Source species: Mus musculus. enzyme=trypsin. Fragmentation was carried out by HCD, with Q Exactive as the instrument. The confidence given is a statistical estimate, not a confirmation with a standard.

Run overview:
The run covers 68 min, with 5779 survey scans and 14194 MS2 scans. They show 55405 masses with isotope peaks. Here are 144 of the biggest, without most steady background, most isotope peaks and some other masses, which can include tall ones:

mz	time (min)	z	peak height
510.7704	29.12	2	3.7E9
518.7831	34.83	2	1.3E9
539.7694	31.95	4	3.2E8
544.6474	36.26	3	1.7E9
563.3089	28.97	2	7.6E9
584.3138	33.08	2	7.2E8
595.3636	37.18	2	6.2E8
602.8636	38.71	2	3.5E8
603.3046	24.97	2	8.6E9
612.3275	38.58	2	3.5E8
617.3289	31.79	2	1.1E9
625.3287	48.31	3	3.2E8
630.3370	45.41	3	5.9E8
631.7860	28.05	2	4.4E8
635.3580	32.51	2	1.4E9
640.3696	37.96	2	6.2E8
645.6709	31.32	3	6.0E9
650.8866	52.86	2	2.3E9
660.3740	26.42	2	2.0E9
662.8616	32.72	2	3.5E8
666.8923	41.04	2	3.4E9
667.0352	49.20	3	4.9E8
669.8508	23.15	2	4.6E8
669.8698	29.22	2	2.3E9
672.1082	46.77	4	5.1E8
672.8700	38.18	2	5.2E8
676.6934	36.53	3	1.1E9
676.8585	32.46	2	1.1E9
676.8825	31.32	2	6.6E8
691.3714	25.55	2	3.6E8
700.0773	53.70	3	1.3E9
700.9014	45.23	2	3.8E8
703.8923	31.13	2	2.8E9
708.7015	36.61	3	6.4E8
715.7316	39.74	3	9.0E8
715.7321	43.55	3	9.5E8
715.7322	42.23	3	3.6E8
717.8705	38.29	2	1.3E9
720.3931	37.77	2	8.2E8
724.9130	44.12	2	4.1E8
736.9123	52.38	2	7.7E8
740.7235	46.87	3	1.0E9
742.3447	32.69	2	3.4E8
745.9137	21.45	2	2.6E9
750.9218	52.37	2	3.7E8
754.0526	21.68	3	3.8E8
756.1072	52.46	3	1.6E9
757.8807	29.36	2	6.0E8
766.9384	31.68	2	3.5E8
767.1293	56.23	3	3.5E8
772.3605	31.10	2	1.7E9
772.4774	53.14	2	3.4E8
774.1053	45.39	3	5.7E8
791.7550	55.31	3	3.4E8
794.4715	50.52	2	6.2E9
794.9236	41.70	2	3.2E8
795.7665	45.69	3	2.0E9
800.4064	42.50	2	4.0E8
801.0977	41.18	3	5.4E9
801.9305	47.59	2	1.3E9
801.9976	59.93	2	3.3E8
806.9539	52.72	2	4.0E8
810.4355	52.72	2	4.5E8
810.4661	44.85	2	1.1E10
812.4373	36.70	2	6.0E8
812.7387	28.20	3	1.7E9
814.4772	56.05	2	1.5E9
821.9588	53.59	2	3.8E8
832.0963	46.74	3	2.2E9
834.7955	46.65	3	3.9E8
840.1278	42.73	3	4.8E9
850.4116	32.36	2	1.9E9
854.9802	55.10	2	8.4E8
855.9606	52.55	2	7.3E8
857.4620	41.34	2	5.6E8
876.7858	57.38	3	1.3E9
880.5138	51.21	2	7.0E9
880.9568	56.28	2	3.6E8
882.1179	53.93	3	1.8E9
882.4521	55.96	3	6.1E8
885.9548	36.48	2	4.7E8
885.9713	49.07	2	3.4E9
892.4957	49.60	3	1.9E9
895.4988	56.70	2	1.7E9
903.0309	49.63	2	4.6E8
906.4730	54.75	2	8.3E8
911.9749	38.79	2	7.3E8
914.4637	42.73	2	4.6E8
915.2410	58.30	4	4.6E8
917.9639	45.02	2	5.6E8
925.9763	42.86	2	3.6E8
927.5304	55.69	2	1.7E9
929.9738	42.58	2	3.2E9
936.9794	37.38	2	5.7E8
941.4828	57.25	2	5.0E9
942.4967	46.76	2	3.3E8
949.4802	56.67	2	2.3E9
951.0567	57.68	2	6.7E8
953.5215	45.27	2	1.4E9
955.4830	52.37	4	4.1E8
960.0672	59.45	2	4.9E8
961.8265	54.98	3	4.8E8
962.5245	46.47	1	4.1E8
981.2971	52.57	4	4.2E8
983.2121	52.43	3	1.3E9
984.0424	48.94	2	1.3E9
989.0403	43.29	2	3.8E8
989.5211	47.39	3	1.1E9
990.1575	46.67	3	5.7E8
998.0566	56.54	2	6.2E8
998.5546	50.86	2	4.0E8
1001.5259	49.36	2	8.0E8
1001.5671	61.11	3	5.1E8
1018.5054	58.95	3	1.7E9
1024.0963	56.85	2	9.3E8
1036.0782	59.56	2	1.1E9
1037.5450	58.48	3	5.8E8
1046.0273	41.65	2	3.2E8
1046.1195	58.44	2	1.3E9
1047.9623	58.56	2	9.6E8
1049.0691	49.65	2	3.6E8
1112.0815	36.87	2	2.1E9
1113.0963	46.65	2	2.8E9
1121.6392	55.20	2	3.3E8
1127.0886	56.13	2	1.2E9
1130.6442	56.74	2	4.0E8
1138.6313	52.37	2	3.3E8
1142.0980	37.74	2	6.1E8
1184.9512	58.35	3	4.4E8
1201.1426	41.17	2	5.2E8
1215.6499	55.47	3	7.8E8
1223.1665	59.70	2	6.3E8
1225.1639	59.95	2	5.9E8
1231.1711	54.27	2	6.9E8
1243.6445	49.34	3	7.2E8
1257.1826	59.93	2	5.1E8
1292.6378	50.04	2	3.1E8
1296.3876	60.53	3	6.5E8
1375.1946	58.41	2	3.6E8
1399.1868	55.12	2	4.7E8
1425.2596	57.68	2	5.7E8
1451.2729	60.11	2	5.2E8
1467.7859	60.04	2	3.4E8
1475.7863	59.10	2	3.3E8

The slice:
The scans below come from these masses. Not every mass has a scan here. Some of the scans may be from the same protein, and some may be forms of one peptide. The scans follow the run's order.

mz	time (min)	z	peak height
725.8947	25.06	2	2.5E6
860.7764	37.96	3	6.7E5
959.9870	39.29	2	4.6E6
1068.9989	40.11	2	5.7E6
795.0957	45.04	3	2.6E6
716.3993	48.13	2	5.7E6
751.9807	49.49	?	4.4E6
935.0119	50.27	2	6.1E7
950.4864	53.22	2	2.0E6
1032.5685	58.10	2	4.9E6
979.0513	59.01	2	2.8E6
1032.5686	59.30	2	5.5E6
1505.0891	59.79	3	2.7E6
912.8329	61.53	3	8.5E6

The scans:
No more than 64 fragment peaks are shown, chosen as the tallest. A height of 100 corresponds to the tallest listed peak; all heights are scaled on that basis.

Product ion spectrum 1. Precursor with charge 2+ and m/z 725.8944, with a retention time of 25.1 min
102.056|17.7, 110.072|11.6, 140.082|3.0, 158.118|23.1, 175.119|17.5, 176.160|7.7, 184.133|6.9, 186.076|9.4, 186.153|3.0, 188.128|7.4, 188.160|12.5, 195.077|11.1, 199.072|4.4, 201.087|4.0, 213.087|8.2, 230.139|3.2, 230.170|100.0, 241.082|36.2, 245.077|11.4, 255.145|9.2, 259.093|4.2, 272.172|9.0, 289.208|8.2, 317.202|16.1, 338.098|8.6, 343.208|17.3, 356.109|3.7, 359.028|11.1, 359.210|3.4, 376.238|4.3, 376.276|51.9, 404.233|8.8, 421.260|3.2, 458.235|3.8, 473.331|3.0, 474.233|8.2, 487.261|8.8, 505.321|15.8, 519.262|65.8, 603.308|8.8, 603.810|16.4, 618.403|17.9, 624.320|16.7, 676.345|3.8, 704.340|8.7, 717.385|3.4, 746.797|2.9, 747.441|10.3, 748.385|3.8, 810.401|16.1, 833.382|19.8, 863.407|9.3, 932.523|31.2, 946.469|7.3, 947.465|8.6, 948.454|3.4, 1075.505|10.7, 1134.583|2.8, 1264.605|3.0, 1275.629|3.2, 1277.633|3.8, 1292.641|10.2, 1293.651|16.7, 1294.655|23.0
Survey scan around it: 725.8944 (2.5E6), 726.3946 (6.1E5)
Best match: [+229.1629]-SSN[+0.9840]GQELEK[+229.1629]
Certainty: 0.99
Labelled peaks: E immonium at 102.056 | whole tag at 230.170 | a1 at 289.208 | b1 at 317.202 | a2 at 376.238 | y1 at 376.276 | b2 at 404.233 | y2 at 505.321 | b3 at 519.262 | y3 at 618.403 | a5 at 676.345 | b5 at 704.340 | prec-NH3++ at 717.385 | y4 at 747.441 | b6 at 833.382 | y6 at 932.523 | b7 at 946.469 | b7 isotope at 947.465 | b8 at 1075.505 | y8 at 1134.583

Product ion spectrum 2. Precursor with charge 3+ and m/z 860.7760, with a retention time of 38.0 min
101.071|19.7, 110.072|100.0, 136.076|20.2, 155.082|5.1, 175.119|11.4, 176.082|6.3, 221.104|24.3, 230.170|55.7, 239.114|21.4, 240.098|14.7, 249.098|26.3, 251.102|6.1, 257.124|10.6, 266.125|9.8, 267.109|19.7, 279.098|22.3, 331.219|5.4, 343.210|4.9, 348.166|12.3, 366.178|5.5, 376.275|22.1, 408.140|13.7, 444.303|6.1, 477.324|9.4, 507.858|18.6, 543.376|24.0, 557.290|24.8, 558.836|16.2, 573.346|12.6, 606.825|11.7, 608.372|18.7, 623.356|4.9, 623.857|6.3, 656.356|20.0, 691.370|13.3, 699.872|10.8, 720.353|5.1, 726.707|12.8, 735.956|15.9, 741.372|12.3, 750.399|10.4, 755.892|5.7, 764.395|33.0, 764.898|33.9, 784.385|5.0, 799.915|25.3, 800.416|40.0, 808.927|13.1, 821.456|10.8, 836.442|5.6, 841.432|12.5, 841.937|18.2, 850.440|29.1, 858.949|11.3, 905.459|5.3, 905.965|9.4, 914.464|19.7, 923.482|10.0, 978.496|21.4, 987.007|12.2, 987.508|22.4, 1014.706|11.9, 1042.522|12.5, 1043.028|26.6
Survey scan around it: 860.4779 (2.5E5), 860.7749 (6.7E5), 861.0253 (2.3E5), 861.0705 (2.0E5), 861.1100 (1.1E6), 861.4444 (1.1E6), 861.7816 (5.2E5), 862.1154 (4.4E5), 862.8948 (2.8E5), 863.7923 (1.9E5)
Best match: not identified

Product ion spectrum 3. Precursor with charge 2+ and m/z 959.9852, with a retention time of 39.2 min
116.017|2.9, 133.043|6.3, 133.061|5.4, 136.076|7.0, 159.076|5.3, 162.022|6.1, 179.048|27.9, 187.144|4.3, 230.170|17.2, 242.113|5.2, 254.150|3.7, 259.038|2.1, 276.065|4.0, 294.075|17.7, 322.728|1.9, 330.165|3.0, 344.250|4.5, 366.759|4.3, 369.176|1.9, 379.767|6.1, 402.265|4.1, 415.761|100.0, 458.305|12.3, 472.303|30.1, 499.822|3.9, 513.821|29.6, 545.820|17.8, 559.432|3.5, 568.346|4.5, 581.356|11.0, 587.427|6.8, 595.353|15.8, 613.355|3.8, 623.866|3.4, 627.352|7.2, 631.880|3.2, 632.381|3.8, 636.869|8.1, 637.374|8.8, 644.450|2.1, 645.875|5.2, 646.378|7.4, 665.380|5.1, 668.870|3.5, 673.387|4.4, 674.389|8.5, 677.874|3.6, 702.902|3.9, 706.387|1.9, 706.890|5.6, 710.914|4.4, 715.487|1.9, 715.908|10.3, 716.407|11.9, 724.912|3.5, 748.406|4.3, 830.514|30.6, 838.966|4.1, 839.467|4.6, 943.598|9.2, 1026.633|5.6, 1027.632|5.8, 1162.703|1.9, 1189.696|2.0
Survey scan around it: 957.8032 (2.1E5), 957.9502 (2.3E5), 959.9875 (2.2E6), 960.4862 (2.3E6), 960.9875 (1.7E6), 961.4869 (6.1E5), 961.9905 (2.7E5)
Best match: [+229.1629]-K[+229.1629]GADIM[+15.9949]YTGTLDC[+57.0215]
Certainty: 0.99
Labelled peaks: C(cam) immonium at 133.043 | Y immonium at 136.076 | y1 at 179.048 | whole tag at 230.170 | y2-H2O at 276.065 | y2 at 294.075 | int. TLD at 330.165 | b6++ at 545.820 | a1 at 559.432 | b1 at 587.427 | b7++ at 627.352 | b2 at 644.450 | b8-H2O++ at 668.870 | b8++ at 677.874 | b9++ at 706.387 | b3 at 715.487 | b4 at 830.514 | b5 at 943.598 | b6-CH4SO at 1026.633 | b6-CH4SO isotope at 1027.632 | b7-CH4SO at 1189.696

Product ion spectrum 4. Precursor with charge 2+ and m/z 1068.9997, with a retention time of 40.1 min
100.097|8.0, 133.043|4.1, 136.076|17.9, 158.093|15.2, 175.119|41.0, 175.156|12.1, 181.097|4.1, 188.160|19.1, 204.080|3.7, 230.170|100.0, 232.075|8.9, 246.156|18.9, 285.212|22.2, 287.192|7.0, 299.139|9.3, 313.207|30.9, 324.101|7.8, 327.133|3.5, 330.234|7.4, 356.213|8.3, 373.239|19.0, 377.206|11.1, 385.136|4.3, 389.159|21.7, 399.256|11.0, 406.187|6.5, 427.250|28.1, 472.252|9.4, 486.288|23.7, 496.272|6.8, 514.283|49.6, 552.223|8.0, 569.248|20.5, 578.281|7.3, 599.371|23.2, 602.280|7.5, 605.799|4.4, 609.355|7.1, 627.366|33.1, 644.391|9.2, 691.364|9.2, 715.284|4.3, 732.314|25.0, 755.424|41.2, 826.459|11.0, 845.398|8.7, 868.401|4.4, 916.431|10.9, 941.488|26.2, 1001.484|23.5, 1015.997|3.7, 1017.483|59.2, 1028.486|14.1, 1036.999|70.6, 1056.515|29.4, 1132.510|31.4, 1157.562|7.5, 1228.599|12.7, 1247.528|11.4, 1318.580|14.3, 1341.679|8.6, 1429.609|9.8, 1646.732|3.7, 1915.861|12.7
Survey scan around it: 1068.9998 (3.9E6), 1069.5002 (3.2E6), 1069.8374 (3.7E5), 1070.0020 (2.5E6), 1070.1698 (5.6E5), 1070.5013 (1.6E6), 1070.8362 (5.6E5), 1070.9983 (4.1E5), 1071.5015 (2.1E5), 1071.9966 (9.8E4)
Best match: [+229.1629]-M[+15.9949]NSLQADDTAIYYC[+57.0215]AR
Certainty: 0.99
Labelled peaks: C(cam) immonium at 133.043 | Y immonium at 136.076 | y1-NH3 at 158.093 | y1 at 175.119 | whole tag at 230.170 | y2 at 246.156 | b1 at 377.206 | y3-NH3 at 389.159 | y3 at 406.187 | b2-CH4SO at 427.250 | b3-CH4SO at 514.283 | y4-NH3 at 552.223 | y4 at 569.248 | b3 at 578.281 | b4-CH4SO at 627.366 | b4 at 691.364 | y5-NH3 at 715.284 | y5 at 732.314 | b5-CH4SO at 755.424 | b6-CH4SO at 826.459 | y6 at 845.398 | y7 at 916.431 | b7-CH4SO at 941.488 | y8 at 1017.483 | prec-CH4SO++ at 1036.999 | b8-CH4SO at 1056.515 | y9 at 1132.510 | b9-CH4SO at 1157.562 | b10-CH4SO at 1228.599 | y10 at 1247.528 | y11 at 1318.580 | b11-CH4SO at 1341.679 | y12-NH3 at 1429.609

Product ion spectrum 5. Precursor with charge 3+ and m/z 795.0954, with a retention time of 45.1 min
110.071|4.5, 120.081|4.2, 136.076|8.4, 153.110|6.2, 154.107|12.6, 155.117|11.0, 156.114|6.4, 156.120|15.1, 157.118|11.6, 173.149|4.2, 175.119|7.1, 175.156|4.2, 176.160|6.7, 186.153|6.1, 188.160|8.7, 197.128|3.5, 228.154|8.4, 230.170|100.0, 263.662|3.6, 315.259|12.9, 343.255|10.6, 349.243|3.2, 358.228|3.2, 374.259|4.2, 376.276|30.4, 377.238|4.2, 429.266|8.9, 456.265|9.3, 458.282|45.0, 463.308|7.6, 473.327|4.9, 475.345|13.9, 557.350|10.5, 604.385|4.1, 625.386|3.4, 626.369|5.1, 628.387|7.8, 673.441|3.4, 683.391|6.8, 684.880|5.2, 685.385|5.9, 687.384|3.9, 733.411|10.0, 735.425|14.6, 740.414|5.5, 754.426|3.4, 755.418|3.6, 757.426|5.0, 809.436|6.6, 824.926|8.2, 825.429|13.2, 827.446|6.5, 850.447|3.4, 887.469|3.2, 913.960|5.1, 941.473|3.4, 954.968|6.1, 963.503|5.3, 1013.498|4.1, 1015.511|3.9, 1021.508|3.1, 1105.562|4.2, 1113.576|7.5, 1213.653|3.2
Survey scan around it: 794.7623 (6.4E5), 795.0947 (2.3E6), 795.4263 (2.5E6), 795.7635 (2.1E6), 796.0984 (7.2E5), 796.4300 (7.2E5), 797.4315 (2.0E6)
Best match: [+229.1629]-IDVAEEEK[+229.1629]YD[-18.0106]M[+15.9949]EVK[+229.1629]
Certainty: 0.75
Other possibilities: [+229.1629]-IDVAEEEK[+229.1629]YDM[+15.9949]E[-18.0106]VK[+229.1629] (0.15)
Labelled peaks for the first candidate: Y immonium at 136.076 | whole tag at 230.170 | a1 at 315.259 | b1 at 343.255 | y1 at 376.276 | b2 at 458.282 | y2 at 475.345 | b3 at 557.350 | y3 at 604.385 | b4 at 628.387 | y7++ at 684.880 | y7++ isotope at 685.385 | y4-H2O at 733.411 | b5 at 757.426 | y11++ at 913.960 | b12++ at 954.968 | y12++ at 963.503 | b7 at 1015.511

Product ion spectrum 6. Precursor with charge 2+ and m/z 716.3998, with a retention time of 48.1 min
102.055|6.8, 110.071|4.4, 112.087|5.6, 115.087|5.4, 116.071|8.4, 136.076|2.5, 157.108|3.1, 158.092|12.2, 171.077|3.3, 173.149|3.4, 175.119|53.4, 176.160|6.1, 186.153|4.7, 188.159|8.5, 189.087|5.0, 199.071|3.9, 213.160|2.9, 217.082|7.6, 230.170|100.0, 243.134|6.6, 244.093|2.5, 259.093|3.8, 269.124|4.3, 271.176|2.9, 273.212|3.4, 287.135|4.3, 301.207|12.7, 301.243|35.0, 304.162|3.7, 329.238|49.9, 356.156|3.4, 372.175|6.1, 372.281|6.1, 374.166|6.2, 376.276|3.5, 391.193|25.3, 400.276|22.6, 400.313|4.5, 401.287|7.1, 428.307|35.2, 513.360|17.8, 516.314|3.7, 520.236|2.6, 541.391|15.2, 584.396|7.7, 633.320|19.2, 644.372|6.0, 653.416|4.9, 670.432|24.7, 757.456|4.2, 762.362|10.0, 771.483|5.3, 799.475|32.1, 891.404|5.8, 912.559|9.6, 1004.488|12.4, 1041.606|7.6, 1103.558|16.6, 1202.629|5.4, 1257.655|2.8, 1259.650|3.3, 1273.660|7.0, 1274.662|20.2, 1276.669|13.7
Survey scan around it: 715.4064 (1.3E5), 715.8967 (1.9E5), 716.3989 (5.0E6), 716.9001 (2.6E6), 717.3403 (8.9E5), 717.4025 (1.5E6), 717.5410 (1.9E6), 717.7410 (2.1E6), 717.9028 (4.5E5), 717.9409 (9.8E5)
Best match: [+229.1629]-VVLEELESER
Certainty: 0.99
Labelled peaks: E immonium at 102.055 | R-NH3 immonium at 112.087 | y1-H2O at 157.108 | y1-NH3 at 158.092 | y1 at 175.119 | int. ES-CO at 189.087 | int. ES-H2O at 199.071 | int. VL at 213.160 | int. ES at 217.082 | whole tag at 230.170 | int. LE at 243.134 | int. EE at 259.093 | y2-NH3 at 287.135 | a1 at 301.243 | y2 at 304.162 | b1 at 329.238 | int. LEE at 372.175 | y3-NH3 at 374.166 | y3 at 391.193 | a2 at 400.313 | b2 at 428.307 | y4 at 520.236 | b3 at 541.391 | y5 at 633.320 | b4 at 670.432 | y6 at 762.362 | a5 at 771.483 | b5 at 799.475 | y7 at 891.404 | b6 at 912.559 | y8 at 1004.488 | b7 at 1041.606 | y9 at 1103.558

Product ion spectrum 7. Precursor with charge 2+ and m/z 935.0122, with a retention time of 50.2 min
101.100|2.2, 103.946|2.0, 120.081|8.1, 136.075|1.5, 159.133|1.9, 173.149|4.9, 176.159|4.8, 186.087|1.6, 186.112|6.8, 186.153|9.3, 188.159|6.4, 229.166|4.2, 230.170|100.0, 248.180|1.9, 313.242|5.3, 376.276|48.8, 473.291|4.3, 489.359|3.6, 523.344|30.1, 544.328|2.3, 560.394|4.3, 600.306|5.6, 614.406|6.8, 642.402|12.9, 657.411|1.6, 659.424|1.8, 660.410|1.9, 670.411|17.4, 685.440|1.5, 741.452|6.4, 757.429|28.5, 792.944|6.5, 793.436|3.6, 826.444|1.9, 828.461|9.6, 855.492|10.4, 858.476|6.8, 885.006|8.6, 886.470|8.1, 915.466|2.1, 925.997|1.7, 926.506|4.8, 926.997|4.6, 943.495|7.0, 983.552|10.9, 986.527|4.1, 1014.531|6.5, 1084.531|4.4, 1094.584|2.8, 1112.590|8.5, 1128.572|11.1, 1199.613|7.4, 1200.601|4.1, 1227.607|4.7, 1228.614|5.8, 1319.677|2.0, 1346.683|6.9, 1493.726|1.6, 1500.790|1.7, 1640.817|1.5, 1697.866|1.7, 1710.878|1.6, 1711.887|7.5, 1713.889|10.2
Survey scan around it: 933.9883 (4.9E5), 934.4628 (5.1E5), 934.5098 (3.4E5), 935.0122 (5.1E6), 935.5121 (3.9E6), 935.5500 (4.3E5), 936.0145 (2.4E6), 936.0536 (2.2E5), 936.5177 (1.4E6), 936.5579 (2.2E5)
Best match: [+229.1629]-IAK[+100.0160]DEGANAFFK[+229.1629]
Certainty: 0.90
Labelled peaks: F immonium at 120.081 | int. AN at 186.087 | whole tag at 230.170 | y1 at 376.276 | y2 at 523.344 | b9++ at 600.306 | a3 at 614.406 | b3 at 642.402 | y3 at 670.411 | y4 at 741.452 | b4 at 757.429 | y5 at 855.492 | a5 at 858.476 | b5 at 886.470 | prec-H2O++ at 925.997 | prec-NH3++ at 926.506 | b6 at 943.495 | y7 at 983.552 | b7 at 1014.531 | y8-H2O at 1094.584 | y8 at 1112.590 | b8 at 1128.572 | b9 at 1199.613 | y9 at 1227.607 | y9 isotope at 1228.614 | b10 at 1346.683

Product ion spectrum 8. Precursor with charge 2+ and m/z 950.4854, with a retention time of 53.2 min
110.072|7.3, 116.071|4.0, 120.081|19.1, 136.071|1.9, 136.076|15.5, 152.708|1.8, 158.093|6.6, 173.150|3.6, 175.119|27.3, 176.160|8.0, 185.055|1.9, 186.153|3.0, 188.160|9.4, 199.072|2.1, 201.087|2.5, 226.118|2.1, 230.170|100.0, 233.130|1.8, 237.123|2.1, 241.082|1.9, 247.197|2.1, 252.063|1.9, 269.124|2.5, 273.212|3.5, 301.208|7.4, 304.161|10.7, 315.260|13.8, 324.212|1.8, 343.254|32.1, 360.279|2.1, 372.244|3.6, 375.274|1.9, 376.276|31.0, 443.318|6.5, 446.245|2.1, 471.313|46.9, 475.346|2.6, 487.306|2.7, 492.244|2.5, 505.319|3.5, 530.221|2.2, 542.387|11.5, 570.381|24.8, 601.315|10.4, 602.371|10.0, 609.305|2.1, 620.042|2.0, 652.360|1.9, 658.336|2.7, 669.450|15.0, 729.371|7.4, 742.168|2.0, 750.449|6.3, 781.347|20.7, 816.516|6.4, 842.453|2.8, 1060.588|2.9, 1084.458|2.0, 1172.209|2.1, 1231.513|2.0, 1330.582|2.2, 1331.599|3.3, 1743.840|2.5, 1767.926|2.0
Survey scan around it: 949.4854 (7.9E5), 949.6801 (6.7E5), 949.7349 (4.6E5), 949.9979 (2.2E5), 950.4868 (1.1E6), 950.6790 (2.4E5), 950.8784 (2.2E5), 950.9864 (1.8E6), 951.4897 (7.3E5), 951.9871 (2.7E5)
Best match: [+229.1629]-LQVVFTSDFSNEER
Certainty: 0.99
Labelled peaks: F immonium at 120.081 | y1-NH3 at 158.093 | y1 at 175.119 | whole tag at 230.170 | y2 at 304.161 | a1 at 315.260 | b1 at 343.254 | a2 at 443.318 | b2 at 471.313 | y4-NH3 at 530.221 | a3 at 542.387 | b3 at 570.381 | b4 at 669.450 | y6 at 781.347 | b5 at 816.516 | y9 at 1084.458 | y10 at 1231.513 | y11 at 1330.582

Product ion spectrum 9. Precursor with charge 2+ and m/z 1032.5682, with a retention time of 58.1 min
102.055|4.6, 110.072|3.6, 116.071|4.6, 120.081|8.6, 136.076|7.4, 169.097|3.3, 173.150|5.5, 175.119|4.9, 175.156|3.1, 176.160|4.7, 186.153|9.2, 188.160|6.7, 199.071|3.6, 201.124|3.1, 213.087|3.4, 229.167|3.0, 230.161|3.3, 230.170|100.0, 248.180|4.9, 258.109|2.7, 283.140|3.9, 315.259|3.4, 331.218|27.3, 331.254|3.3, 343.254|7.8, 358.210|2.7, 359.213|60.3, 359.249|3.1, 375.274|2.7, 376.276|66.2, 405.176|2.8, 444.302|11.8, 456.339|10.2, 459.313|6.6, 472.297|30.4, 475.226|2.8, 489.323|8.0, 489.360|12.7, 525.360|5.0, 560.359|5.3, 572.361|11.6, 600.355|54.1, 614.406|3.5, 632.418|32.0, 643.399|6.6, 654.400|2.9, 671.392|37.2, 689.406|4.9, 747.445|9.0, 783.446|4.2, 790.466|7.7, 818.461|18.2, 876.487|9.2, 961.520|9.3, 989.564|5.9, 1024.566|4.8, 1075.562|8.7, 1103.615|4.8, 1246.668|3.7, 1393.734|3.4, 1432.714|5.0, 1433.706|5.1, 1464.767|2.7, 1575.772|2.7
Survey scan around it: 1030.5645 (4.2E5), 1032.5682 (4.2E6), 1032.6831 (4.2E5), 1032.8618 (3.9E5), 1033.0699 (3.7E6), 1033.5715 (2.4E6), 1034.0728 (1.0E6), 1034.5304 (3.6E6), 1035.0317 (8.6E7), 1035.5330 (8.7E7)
Best match: [+229.1629]-ELQAFE[+14.0157]NIEDE[+14.0157]IK[+229.1629]
Certainty: 0.90
Labelled peaks: E immonium at 102.055 | F immonium at 120.081 | whole tag at 230.170 | int. E[+14.0157]N at 258.109 | a1 at 331.218 | b1 at 359.213 | y1-NH3 at 359.249 | y1 at 376.276 | int. FE[+14.0157]N at 405.176 | a2 at 444.302 | b2 at 472.297 | y2 at 489.360 | a3 at 572.361 | b3 at 600.355 | y3-H2O at 614.406 | y3 at 632.418 | a4 at 643.399 | b4 at 671.392 | y4 at 747.445 | a5 at 790.466 | b5 at 818.461 | y5 at 876.487 | b6 at 961.520 | y6 at 989.564 | b7 at 1075.562 | y7 at 1103.615 | y8 at 1246.668 | y9 at 1393.734 | b10 at 1432.714 | b10 isotope at 1433.706 | y10 at 1464.767 | b11 at 1575.772

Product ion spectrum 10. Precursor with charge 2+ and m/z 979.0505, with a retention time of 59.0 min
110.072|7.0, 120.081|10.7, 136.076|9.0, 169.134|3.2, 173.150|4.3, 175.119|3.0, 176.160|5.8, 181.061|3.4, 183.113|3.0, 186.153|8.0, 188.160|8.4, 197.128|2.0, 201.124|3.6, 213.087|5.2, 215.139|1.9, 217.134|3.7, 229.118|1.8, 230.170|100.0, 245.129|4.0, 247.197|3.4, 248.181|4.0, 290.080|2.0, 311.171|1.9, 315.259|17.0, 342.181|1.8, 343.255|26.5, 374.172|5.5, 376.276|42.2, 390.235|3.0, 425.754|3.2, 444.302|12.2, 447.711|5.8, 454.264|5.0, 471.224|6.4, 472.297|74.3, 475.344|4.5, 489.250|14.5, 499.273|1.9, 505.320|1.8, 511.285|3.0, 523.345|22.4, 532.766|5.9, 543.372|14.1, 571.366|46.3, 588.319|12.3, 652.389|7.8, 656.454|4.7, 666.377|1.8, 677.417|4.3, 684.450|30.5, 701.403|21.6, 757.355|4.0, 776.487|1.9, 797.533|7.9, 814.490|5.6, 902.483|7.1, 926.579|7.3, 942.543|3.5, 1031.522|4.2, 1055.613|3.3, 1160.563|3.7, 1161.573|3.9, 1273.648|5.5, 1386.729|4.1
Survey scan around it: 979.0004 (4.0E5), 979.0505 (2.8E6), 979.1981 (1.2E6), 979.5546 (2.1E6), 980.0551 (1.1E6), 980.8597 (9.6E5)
Best match: [+229.1629]-LEVIIEESYEFK[+229.1629]
Certainty: 0.99
Labelled peaks: F immonium at 120.081 | Y immonium at 136.076 | int. EV-CO at 201.124 | int. EV at 229.118 | whole tag at 230.170 | a1 at 315.259 | b1 at 343.255 | y1 at 376.276 | a2 at 444.302 | b2 at 472.297 | y2 at 523.345 | a3 at 543.372 | b3 at 571.366 | y3 at 652.389 | a4 at 656.454 | b4 at 684.450 | b5 at 797.533 | y5 at 902.483 | b6 at 926.579 | y6 at 1031.522 | b7 at 1055.613 | y7 at 1160.563 | y7 isotope at 1161.573 | y8 at 1273.648 | y9 at 1386.729

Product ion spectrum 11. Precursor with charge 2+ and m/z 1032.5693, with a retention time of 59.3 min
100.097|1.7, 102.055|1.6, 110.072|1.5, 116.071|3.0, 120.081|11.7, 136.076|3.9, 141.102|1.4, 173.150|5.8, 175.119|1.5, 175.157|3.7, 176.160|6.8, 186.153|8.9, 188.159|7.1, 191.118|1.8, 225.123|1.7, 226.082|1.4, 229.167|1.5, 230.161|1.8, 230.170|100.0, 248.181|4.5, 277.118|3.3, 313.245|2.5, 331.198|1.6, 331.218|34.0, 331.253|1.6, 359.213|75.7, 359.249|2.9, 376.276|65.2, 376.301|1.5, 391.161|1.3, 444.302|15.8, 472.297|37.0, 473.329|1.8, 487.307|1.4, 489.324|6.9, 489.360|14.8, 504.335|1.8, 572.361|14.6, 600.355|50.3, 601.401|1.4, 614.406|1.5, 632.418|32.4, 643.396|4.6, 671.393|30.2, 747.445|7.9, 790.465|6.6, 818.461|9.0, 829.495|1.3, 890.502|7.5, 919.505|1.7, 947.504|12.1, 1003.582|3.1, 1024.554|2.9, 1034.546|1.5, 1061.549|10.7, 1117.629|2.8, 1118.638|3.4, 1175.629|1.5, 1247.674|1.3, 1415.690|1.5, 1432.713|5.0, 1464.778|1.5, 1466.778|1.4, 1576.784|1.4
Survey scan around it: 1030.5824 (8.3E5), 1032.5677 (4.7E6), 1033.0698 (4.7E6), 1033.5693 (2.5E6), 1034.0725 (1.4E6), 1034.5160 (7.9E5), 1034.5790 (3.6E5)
The same precursor as scan 9. A modification may sit on another residue here, which would move the fragments between the two sites. Shared peaks include that scan's b4, b5, b10, y1, y2, y3, y4 and y10.
Best match: [+229.1629]-ELQAFENIE[+14.0157]DE[+14.0157]IK[+229.1629]
Certainty: 0.90
Labelled peaks: E immonium at 102.055 | F immonium at 120.081 | whole tag at 230.170 | int. FE at 277.118 | a1 at 331.218 | b1 at 359.213 | y1-NH3 at 359.249 | y1 at 376.276 | int. FEN at 391.161 | a2 at 444.302 | b2 at 472.297 | y2 at 489.360 | a3 at 572.361 | b3 at 600.355 | y3-H2O at 614.406 | y3 at 632.418 | a4 at 643.396 | b4 at 671.393 | y4 at 747.445 | a5 at 790.465 | b5 at 818.461 | y5 at 890.502 | a6 at 919.505 | b6 at 947.504 | y6 at 1003.582 | b7 at 1061.549 | y7 at 1117.629 | y7 isotope at 1118.638 | b10-NH3 at 1415.690 | b10 at 1432.713 | y10 at 1464.778

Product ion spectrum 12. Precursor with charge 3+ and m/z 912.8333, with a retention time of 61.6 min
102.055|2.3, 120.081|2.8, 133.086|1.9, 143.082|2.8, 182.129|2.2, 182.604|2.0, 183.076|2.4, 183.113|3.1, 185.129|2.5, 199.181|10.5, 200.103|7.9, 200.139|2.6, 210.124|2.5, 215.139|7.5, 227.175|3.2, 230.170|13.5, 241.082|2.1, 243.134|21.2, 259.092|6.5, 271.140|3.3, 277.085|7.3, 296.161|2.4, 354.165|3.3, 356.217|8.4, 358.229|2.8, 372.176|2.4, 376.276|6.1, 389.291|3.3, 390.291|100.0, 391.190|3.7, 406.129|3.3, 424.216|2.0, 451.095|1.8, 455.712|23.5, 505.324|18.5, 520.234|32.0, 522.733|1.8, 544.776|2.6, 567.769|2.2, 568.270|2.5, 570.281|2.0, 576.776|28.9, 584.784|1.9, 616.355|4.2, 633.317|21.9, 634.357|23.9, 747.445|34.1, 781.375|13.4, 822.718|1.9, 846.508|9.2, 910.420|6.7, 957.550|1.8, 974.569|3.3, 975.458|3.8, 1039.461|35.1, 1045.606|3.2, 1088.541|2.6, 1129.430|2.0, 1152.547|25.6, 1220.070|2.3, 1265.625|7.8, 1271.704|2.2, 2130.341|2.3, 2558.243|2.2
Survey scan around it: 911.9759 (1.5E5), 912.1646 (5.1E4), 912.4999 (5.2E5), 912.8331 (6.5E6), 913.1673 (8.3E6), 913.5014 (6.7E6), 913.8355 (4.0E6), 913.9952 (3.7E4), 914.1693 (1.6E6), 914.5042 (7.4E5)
Best match: no reliable match

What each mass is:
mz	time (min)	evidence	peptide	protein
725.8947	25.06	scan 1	[+229.1629]-SSN[+0.9840]GQELEK[+229.1629]	Huwe1
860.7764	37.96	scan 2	unlabelled	-
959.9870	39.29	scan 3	[+229.1629]-K[+229.1629]GADIM[+15.9949]YTGTLDC[+57.0215]	Slc25a4
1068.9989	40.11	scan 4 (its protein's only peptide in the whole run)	[+229.1629]-M[+15.9949]NSLQADDTAIYYC[+57.0215]AR	Ighv2-2 (rests on one peptide)
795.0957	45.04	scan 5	[+229.1629]-IDVAEEEK[+229.1629]YD[-18.0106]M[+15.9949]EVK[+229.1629] (site uncertain)	Tnni2
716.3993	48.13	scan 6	[+229.1629]-VVLEELESER	Pcnt
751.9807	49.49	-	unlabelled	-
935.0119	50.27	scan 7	[+229.1629]-IAK[+100.0160]DEGANAFFK[+229.1629]	Slc25a4
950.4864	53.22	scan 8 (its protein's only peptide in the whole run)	[+229.1629]-LQVVFTSDFSNEER	C1s1 (rests on one peptide)
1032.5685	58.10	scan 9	[+229.1629]-ELQAFE[+14.0157]NIEDE[+14.0157]IK[+229.1629]	Casq1
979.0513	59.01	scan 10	[+229.1629]-LEVIIEESYEFK[+229.1629]	Slc8a1
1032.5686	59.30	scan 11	[+229.1629]-ELQAFENIE[+14.0157]DE[+14.0157]IK[+229.1629]	Casq1
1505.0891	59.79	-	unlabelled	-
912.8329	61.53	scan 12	unlabelled	-

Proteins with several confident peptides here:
- Scans 3 and 7: 2 peptides of ADP/ATP translocase 1 (Slc25a4, P48962). These scans cover residues 245-257 and 261-272 of its 298 residues.